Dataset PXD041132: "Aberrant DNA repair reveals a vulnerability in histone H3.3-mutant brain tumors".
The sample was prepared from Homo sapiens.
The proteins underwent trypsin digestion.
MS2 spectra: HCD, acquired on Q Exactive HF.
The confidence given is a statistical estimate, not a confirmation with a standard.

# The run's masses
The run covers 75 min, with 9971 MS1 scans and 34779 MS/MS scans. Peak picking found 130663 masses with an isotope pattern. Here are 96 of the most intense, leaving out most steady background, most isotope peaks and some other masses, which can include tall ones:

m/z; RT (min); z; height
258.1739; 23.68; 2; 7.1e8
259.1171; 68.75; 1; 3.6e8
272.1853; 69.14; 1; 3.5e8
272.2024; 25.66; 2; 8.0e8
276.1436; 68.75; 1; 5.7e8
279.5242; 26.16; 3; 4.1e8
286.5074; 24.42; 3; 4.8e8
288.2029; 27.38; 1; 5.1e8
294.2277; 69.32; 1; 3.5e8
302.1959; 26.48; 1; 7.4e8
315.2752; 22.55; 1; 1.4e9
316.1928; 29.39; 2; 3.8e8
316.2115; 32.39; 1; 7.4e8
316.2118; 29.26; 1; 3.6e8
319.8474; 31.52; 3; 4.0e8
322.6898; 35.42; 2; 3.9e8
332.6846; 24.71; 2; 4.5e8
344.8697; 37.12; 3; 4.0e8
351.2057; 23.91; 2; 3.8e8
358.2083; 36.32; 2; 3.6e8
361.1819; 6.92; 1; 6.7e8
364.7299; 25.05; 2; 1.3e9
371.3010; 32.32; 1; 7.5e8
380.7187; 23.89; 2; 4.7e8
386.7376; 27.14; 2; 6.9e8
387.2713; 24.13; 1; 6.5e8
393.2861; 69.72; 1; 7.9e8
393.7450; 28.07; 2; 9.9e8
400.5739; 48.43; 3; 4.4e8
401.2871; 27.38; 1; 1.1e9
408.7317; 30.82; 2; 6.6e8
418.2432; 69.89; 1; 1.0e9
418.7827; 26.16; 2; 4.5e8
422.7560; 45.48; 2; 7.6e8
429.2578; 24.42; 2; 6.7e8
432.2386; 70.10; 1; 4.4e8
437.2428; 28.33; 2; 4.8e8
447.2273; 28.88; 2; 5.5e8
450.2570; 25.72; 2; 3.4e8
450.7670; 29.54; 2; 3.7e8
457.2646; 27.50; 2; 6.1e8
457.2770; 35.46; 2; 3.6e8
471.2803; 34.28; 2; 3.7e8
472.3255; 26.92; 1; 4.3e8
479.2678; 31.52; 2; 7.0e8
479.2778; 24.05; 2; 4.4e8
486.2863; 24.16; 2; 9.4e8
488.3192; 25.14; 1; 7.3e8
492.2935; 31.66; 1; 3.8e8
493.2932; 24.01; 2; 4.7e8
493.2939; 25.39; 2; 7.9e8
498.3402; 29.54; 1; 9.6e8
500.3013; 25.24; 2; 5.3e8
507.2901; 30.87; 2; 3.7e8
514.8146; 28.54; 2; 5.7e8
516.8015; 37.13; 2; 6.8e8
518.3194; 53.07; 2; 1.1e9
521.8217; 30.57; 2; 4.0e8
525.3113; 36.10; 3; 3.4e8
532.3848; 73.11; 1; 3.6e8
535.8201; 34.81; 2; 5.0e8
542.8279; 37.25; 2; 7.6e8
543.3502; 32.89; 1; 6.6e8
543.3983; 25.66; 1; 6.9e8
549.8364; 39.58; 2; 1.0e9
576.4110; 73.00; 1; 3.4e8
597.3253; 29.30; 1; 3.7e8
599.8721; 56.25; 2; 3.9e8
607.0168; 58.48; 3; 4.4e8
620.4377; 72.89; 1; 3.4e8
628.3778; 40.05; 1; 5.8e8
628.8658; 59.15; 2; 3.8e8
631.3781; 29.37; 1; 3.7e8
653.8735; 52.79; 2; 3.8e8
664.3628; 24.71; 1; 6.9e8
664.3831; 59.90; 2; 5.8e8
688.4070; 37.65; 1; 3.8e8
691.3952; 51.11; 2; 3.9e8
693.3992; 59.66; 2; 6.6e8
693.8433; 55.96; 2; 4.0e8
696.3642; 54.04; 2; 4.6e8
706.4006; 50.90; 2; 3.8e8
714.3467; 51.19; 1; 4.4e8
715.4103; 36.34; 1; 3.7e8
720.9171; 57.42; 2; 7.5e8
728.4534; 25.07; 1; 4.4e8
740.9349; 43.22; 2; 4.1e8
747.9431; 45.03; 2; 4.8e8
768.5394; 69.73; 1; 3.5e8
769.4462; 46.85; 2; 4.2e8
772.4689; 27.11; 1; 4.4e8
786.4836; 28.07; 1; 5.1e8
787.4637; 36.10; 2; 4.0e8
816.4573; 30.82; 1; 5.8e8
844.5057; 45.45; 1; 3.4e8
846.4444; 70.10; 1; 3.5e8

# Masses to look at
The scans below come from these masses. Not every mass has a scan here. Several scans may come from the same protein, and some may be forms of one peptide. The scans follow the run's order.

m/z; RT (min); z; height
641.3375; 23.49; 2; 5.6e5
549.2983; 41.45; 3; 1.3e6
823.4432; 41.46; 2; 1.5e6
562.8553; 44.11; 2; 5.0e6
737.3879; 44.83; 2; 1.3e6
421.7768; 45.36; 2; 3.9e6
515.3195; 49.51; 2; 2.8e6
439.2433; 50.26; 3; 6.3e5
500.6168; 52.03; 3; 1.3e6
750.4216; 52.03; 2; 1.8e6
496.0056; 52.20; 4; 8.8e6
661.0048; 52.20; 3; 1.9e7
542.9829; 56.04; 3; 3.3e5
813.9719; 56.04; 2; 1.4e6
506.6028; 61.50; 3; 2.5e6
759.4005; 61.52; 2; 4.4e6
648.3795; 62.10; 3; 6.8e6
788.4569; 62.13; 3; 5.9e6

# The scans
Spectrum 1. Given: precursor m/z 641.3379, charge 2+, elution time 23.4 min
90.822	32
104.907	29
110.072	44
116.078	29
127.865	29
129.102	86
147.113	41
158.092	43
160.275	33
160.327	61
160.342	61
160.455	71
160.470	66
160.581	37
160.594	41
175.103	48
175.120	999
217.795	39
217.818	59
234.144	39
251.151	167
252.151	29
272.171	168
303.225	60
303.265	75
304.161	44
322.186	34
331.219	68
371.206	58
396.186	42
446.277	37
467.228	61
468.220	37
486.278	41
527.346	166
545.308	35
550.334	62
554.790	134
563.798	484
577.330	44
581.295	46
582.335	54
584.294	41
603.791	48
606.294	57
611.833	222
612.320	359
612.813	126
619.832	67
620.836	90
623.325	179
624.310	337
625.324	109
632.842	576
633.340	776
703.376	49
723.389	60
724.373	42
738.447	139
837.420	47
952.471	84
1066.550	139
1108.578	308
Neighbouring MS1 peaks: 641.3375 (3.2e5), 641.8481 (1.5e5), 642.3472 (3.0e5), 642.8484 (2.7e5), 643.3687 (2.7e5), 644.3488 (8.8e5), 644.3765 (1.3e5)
Proposed sequence: not identified

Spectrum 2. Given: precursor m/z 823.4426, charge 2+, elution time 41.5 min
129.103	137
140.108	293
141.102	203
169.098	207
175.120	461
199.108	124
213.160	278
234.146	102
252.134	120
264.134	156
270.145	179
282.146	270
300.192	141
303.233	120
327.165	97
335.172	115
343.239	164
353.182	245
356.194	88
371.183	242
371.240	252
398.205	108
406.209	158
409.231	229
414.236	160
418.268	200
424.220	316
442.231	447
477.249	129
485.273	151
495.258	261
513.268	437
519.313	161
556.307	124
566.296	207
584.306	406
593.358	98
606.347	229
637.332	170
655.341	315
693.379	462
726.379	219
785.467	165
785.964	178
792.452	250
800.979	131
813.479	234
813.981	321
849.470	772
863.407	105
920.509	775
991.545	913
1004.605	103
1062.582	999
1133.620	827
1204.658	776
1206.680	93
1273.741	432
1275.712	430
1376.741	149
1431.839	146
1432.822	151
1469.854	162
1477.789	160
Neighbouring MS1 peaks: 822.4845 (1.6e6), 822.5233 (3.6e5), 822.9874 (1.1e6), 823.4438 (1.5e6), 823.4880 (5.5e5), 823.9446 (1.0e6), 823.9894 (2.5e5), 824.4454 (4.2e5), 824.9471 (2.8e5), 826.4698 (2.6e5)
Proposed sequence: APTTAAAAAAGVSSTK(prop)SK
Match probability: 0.90
Other contenders: none
From: Melanoma-associated antigen B2 (MAGEB2, O15479)
Fragment matches: y1-H2O 129.103; a2 141.102; b2 169.098; int PT 199.108; y2 234.146; b3-H2O 252.134; b3 270.145; b4-H2O 353.182; a5 414.236; y3 418.268; b5-H2O 424.220; b5 442.231; a6 485.273; b6-H2O 495.258; b6 513.268; y4 519.313; a7 556.307; b7-H2O 566.296; b7 584.306; y5 606.347; b8-H2O 637.332; b8 655.341; y6 693.379; b9 726.379; y7 792.452; y8 849.470; y9 920.509; y10 991.545; y11 1062.582; y12 1133.620; y13 1204.658; y15 1376.741; y16 1477.789

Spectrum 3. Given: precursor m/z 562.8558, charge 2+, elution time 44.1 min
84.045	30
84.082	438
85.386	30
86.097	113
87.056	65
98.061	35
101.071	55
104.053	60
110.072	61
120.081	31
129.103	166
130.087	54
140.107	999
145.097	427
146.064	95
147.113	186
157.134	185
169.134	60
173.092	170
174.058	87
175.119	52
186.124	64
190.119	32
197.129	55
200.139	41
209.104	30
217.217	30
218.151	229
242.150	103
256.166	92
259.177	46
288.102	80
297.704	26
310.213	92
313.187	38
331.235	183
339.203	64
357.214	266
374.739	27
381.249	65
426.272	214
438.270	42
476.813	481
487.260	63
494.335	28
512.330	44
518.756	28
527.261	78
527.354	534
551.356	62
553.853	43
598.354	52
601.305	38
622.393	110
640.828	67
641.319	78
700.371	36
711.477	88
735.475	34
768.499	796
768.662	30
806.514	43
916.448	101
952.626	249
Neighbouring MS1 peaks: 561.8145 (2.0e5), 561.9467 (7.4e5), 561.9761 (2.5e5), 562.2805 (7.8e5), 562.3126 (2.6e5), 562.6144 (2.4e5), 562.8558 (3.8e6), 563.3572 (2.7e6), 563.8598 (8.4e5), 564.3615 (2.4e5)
Proposed sequence: TAK(prop)GK(prop)PVLAK
Match probability: 0.90
Other contenders: none
From: L-aminoadipate-semialdehyde dehydrogenase-phosphopantetheinyl transferase (AASDHPPT, Q9NRN7)
Fragment matches: immonium K-NH3 84.082; immonium L/I 86.097; y1-H2O 129.103; y1-NH3 130.087; a2 145.097; y1 147.113; int PV-CO 169.134; b2 173.092; int PV 197.129; y2-H2O 200.139; y2 218.151; int K(prop)G 242.150; int AK(prop) 256.166; int PVL 310.213; int AK(prop)G 313.187; y3 331.235; b3-H2O 339.203; b3 357.214; int K(prop)PV 381.249; int K(prop)GK(prop) 426.272; int GK(prop)PV 438.270; y8^2 476.813; int K(prop)PVL 494.335; y9^2 512.330; y5 527.354; p-H2O^2 553.853; b5 598.354; y6 711.477; y7 768.499; y8 952.626

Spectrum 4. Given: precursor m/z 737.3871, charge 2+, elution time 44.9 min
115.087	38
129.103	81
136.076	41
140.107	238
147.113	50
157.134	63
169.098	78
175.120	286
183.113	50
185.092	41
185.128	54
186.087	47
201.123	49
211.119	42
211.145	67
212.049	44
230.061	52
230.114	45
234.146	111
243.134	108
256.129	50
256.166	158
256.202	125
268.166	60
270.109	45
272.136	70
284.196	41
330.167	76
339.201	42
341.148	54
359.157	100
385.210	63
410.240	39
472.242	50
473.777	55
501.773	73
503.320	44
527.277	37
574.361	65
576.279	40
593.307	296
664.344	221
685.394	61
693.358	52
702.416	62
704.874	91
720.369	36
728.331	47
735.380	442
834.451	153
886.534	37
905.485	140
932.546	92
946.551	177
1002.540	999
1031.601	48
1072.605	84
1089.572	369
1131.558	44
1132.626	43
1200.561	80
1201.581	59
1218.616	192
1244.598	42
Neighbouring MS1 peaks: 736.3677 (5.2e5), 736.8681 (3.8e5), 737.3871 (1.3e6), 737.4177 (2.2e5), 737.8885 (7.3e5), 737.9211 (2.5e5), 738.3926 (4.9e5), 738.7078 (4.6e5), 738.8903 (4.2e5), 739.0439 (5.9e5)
Proposed sequence: AAIESPAVAAPAYSR
Match probability: 0.99
Other contenders: none
From: Heat shock protein beta-1 (HSPB1, P04792)
Fragment matches: a2 115.087; immonium Y 136.076; int AI-CO 157.134; int PA 169.098; y1 175.120; int SP 185.092; int AI 185.128; int IE 243.134; int SPA 256.129; b3 256.166; int PAV 268.166; int IES 330.167; int PAVA 339.201; b4 385.210; int PAVAA 410.240; b5 472.242; y10^2 501.773; y5-NH3 576.279; y5 593.307; y6 664.344; y14-NH3^2 693.358; y7 735.380; y8 834.451; y9 905.485; y10 1002.540; y11 1089.572; y12-NH3 1201.581; y12 1218.616

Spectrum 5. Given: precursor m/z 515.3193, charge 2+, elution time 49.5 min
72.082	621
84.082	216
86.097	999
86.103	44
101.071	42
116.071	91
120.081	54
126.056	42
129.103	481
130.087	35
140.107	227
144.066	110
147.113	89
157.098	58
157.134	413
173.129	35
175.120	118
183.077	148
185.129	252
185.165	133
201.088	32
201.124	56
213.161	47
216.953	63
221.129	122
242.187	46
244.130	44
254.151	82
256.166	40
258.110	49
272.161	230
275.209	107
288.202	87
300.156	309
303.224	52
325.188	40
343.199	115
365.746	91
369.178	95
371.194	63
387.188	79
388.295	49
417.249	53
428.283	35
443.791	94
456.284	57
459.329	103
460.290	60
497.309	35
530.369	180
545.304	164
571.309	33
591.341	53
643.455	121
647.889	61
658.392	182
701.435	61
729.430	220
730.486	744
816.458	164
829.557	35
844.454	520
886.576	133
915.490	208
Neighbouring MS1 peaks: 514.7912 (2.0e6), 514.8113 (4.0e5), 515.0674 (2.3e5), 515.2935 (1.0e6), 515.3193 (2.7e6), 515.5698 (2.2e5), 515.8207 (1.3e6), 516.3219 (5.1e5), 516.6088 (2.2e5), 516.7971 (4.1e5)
Proposed sequence: K(prop)ALSDAIKK
Match probability: 0.65
Other contenders: other 0.35
From: E3 ubiquitin-protein ligase RNF216 (RNF216, Q9NWF9), if the peptide is right
Fragment matches: immonium K-NH3 84.082; immonium L/I 86.097; y1-H2O 129.103; y1-NH3 130.087; y1 147.113; a1 157.134; int ALS-H2O 254.151; b2 256.166; int ALS 272.161; y2 275.209; int DAI 300.156; int ALSD 387.188; y3 388.295; b4 456.284; y4 459.329; b5 571.309

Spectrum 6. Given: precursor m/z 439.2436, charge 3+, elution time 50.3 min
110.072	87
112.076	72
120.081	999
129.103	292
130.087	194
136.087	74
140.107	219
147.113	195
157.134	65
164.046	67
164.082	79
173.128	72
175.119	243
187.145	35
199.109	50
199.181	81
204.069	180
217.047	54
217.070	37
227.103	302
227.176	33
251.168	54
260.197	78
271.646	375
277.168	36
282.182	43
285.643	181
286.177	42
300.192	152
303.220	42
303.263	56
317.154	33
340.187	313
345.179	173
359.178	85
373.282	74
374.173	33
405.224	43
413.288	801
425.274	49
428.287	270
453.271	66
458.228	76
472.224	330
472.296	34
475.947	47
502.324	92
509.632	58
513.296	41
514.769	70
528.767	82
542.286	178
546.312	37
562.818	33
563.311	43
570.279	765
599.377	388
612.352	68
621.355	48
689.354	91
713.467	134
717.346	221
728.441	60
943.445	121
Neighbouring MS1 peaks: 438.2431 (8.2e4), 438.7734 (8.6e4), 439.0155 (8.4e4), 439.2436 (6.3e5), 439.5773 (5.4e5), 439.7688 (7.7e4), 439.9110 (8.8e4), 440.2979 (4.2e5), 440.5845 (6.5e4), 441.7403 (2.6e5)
Proposed sequence: FREHFPEILK
Match probability: 0.99
Other contenders: none
From: Melanoma-associated antigen B2 (MAGEB2, O15479)
Fragment matches: immonium H 110.072; immonium F 120.081; y1-H2O 129.103; y1-NH3 130.087; y1 147.113; y3^2 187.145; int PE-CO 199.109; int IL-CO 199.181; int PE 227.103; int IL 227.176; y2 260.197; b4^2 285.643; y5^2 300.192; int PEI 340.187; b5^2 359.178; y3 373.282; int FPE 374.173; a3 405.224; int PEIL 453.271; b7^2 472.224; y4 502.324; b8^2 528.767; a4 542.286; b4 570.279; y5 599.377; a5 689.354; b5 717.346; y6-H2O 728.441; b7 943.445

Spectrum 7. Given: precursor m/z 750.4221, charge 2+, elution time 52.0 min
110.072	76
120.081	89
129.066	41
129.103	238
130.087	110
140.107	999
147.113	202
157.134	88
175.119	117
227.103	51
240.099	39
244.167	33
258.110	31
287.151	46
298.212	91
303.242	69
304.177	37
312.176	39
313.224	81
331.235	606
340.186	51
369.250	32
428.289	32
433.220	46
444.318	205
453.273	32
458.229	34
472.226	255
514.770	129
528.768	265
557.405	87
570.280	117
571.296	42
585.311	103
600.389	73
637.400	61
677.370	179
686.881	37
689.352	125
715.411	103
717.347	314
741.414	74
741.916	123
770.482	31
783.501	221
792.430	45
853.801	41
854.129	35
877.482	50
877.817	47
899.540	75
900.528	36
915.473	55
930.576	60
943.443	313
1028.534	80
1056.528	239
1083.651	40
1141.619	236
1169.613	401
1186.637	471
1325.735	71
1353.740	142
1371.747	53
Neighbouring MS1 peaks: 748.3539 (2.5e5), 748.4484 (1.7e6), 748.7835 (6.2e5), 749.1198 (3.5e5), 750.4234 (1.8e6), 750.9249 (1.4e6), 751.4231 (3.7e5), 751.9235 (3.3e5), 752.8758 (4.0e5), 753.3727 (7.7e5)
Relative to scan 6, the neutral mass is about 184.12 Da heavier. Recurring here: that scan's b4, b5, b7, b7^2, b8^2 and y1. Moved by the same mass: that scan's y2 to 444.318 (y3 here), y3 to 557.405 (y4 here), y5 to 783.501 (y6 here).
Proposed sequence: FREHFPEILK(prop)K
Match probability: 0.90
Other contenders: none
From: Melanoma-associated antigen B2 (MAGEB2, O15479)
Fragment matches: immonium H 110.072; immonium F 120.081; y1-H2O 129.103; y1-NH3 130.087; y1 147.113; int PE 227.103; b2-NH3 287.151; int LK(prop) 298.212; b2 304.177; y2-H2O 313.224; y2 331.235; int PEI 340.186; b3 433.220; y3 444.318; int PEIL 453.273; b7^2 472.226; b8^2 528.768; y4 557.405; b4 570.280; b9^2 585.311; b10^2 677.370; a5 689.352; b5 717.347; p-H2O^2 741.414; p-NH3^2 741.916; y6 783.501; y7 930.576; b7 943.443; a8 1028.534; b8 1056.528; a9 1141.619; b9 1169.613; a10 1325.735; b10 1353.740

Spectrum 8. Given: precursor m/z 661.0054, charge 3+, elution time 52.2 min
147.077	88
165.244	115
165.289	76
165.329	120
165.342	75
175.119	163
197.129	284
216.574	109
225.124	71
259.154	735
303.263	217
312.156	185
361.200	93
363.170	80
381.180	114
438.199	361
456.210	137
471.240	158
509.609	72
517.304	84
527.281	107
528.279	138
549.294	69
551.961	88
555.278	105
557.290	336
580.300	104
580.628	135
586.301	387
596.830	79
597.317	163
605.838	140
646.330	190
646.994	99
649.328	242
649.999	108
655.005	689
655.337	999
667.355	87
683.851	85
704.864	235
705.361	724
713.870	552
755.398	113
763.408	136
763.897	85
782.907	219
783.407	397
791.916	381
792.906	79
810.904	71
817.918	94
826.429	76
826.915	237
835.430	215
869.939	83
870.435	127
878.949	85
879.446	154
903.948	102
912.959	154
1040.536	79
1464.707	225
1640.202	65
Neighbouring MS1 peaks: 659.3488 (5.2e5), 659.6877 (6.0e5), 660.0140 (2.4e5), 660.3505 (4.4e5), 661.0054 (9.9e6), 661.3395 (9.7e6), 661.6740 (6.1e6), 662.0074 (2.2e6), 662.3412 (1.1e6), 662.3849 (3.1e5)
Proposed sequence: (pyro)-QLSSGVSEIRHTADRWR
Match probability: 0.99
Other contenders: none
From: Heat shock protein beta-1 (HSPB1, P04792)
Fragment matches: y1 175.119; a2 197.129; b2 225.124; y3^2 259.154; b3 312.156; y2 361.200; b4-H2O 381.180; b5-H2O 438.199; b5 456.210; y7^2 471.240; y3 517.304; a6 527.281; y8^2 549.294; b6 555.278; y14^3 557.290; b11-H2O^2 580.300; y15^3 586.301; y9-H2O^2 596.830; y9-NH3^2 597.317; y9^2 605.838; p-H2O^3 655.005; p-NH3^3 655.337; y11-H2O^2 704.864; y11-NH3^2 705.361; y11^2 713.870; y12^2 763.408; y13-H2O^2 782.907; y13-NH3^2 783.407; y13^2 791.916; b15^2 810.904; y14-H2O^2 826.429; y14-NH3^2 826.915; y14^2 835.430; y15-H2O^2 869.939; y15-NH3^2 870.435; y15^2 878.949; y15^2 isotope 879.446; b16^2 903.948; b10 1040.536; b14 1464.707

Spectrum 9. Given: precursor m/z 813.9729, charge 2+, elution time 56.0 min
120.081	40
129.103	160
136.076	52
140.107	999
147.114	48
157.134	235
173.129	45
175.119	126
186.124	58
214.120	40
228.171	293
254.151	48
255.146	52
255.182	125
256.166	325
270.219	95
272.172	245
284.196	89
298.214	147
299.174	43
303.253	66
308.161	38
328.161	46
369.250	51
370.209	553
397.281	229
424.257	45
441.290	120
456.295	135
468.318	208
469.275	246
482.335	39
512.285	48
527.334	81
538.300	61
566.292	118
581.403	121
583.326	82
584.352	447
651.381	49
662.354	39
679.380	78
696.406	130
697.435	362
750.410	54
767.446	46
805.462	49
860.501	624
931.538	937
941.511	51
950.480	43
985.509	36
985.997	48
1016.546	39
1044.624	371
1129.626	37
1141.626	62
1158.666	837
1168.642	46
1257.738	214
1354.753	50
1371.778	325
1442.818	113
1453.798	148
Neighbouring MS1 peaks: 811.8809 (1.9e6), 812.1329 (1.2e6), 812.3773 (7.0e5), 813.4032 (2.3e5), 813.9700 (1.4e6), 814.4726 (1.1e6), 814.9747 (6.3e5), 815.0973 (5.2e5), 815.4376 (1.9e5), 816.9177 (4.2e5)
Proposed sequence: K(prop)ANVNLAYLGAK(prop)PR
Match probability: 0.90
Other contenders: none
From: RNA-binding protein 24 (RBM24, Q9BX46) (or a close relative)
Fragment matches: immonium Y 136.076; a1 157.134; y1 175.119; int NV-CO 186.124; int NV 214.120; a2 228.171; y2-NH3 255.146; b2 256.166; y2 272.172; int NLA 299.174; int NVN 328.161; b3 370.209; y3 456.295; b4 469.275; y4 527.334; b5-NH3 566.292; b5 583.326; y5 584.352; b6-NH3 679.380; b6 696.406; y6 697.435; b7-NH3 750.410; b7 767.446; p-NH3^2 805.462; y7 860.501; y8 931.538; y9 1044.624; y10 1158.666; y11 1257.738; y12-NH3 1354.753; y12 1371.778; y13 1442.818

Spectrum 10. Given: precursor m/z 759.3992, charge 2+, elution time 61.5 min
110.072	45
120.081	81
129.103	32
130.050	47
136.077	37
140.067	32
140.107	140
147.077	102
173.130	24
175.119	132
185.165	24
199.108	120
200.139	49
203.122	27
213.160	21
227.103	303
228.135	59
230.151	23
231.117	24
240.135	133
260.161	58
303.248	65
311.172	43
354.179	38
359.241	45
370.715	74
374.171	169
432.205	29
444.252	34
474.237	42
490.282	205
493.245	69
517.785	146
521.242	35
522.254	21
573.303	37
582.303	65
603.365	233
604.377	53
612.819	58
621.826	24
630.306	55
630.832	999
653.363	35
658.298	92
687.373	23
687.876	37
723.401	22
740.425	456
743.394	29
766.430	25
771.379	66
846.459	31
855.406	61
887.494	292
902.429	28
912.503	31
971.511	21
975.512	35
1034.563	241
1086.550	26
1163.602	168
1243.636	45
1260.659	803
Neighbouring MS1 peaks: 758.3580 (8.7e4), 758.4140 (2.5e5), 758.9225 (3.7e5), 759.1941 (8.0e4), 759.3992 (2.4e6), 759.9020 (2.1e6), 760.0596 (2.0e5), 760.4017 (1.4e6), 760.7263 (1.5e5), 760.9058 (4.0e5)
Proposed sequence: GSIPEFFHIMK(prop)R
Match probability: 0.90
Other contenders: none
From: L-aminoadipate-semialdehyde dehydrogenase-phosphopantetheinyl transferase (AASDHPPT, Q9NRN7)
Fragment matches: immonium H 110.072; immonium F 120.081; y1 175.119; int PE-CO 199.108; int PE 227.103; a3 230.151; b3-H2O 240.135; y2 359.241; int PEF 374.171; int FFH 432.205; y6^2 444.252; y3 490.282; y7^2 517.785; int PEFF 521.242; y8-H2O^2 573.303; y8^2 582.303; y4 603.365; y9-H2O^2 621.826; y9^2 630.832; int PEFFH 658.298; y10^2 687.373; y10^2 isotope 687.876; y5-NH3 723.401; y5 740.425; int PEFFHI 771.379; y6 887.494; y7 1034.563; y8 1163.602; y9-NH3 1243.636; y9 1260.659

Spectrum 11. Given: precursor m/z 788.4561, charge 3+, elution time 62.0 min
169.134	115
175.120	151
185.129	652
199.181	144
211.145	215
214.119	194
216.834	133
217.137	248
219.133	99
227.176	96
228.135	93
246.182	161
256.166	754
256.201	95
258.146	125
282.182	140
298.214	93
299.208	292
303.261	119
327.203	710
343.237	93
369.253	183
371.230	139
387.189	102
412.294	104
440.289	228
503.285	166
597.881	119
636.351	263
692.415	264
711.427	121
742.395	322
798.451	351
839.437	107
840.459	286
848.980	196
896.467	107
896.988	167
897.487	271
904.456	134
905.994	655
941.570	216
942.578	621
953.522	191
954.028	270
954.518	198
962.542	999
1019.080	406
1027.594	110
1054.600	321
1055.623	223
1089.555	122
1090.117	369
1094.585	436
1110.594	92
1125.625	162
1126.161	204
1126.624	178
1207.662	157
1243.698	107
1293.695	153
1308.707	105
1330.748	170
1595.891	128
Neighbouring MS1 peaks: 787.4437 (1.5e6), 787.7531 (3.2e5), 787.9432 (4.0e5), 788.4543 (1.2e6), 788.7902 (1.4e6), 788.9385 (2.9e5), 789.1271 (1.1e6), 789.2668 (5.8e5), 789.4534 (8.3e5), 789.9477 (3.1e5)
Proposed sequence: IAAAILNTPDLRK(prop)QWLQEVK
Match probability: 0.70
Other contenders: other 0.30
From: Aspartate aminotransferase, mitochondrial (GOT2, P00505), if the peptide is right
Fragment matches: b2 185.129; int IL-CO 199.181; int AAA 214.119; int IL 227.176; int LN 228.135; y2 246.182; b3 256.166; int AIL 298.214; a4 299.208; b4 327.203; int AAIL 369.253; a5 412.294; b5 440.289; y4 503.285; y10^2 692.415; y12^2 798.451; y13-NH3^2 840.459; y13^2 848.980; y14-H2O^2 896.988; y14-NH3^2 897.487; y14^2 905.994; y15-NH3^2 954.028; y15^2 962.542; y16^2 1019.080; y17^2 1054.600; y18^2 1090.117; y12 1595.891

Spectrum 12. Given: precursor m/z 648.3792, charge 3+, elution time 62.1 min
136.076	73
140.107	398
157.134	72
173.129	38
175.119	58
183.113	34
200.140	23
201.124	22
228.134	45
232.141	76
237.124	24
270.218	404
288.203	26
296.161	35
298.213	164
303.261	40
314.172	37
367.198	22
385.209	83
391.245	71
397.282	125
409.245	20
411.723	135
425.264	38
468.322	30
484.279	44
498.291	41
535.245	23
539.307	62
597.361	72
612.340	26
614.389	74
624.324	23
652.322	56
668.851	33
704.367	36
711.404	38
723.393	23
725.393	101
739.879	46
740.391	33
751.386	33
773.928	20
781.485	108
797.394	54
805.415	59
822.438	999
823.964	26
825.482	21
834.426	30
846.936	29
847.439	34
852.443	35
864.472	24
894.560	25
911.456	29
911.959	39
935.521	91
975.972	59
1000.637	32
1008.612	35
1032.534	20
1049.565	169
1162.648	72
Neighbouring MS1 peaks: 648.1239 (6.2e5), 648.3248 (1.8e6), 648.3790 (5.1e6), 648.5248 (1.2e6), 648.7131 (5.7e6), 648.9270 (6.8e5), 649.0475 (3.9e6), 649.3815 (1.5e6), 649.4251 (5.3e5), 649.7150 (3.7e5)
Proposed sequence: K(prop)LVAEK(prop)LNIPWNHIR
Match probability: 0.70
Other contenders: (prop)-KLVAEK(prop)LNIPWNHIR 0.20
From: L-aminoadipate-semialdehyde dehydrogenase-phosphopantetheinyl transferase (AASDHPPT, Q9NRN7)
Fragment matches for the first candidate: a1 157.134; y1 175.119; int LN-CO 200.140; int LN 228.134; a2 270.218; y2 288.203; int EK(prop)-H2O 296.161; b2 298.213; int EK(prop) 314.172; int AEK(prop)-H2O 367.198; int AEK(prop) 385.209; b6^2 391.245; b3 397.282; y6^2 411.723; y3 425.264; b4 468.322; int VAEK(prop) 484.279; int AEK(prop)L 498.291; int PWNH 535.245; y4 539.307; b5 597.361; y5 725.393; y12^2 773.928; b6 781.485; y6-NH3 805.415; y6 822.438; b7 894.560; y7 935.521; b8 1008.612; y8-NH3 1032.534; y8 1049.565; y9 1162.648

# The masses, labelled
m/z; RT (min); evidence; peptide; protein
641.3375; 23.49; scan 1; unknown; -
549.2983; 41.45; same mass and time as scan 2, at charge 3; APTTAAAAAAGVSSTK(prop)SK; MAGEB2
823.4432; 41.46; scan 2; APTTAAAAAAGVSSTK(prop)SK; MAGEB2
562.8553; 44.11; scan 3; TAK(prop)GK(prop)PVLAK; AASDHPPT
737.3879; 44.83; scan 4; AAIESPAVAAPAYSR; HSPB1
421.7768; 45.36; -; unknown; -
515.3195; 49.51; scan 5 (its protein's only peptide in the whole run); K(prop)ALSDAIKK (uncertain); RNF216, if the peptide is right (rests on one peptide)
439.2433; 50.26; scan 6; FREHFPEILK; MAGEB2
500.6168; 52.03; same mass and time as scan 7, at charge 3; FREHFPEILK(prop)K; MAGEB2
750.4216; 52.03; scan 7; FREHFPEILK(prop)K; MAGEB2
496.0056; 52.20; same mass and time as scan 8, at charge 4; (pyro)-QLSSGVSEIRHTADRWR; HSPB1
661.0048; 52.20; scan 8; (pyro)-QLSSGVSEIRHTADRWR; HSPB1
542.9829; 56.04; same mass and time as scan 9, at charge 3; K(prop)ANVNLAYLGAK(prop)PR; RBM24 (or a close relative)
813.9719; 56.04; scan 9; K(prop)ANVNLAYLGAK(prop)PR; RBM24 (or a close relative)
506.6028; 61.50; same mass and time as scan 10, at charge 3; GSIPEFFHIMK(prop)R; AASDHPPT
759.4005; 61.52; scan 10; GSIPEFFHIMK(prop)R; AASDHPPT
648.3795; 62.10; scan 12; K(prop)LVAEK(prop)LNIPWNHIR (site uncertain); AASDHPPT
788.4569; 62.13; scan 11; IAAAILNTPDLRK(prop)QWLQEVK (uncertain); GOT2, if the peptide is right

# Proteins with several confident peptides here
- Scans 2, 6 and 7: 3 peptides of Melanoma-associated antigen B2 (MAGEB2, O15479). These scans cover residues 65-82 and 145-155 of its 319 residues.
- Scans 3, 10 and 12: 3 peptides of L-aminoadipate-semialdehyde dehydrogenase-phosphopantetheinyl transferase (AASDHPPT, Q9NRN7). These scans cover residues 69-83, 87-96 and 139-150 of its 309 residues.
- Scans 4 and 8: 2 peptides of Heat shock protein beta-1 (HSPB1, P04792). These scans cover residues 61-75 and 80-96 of its 205 residues.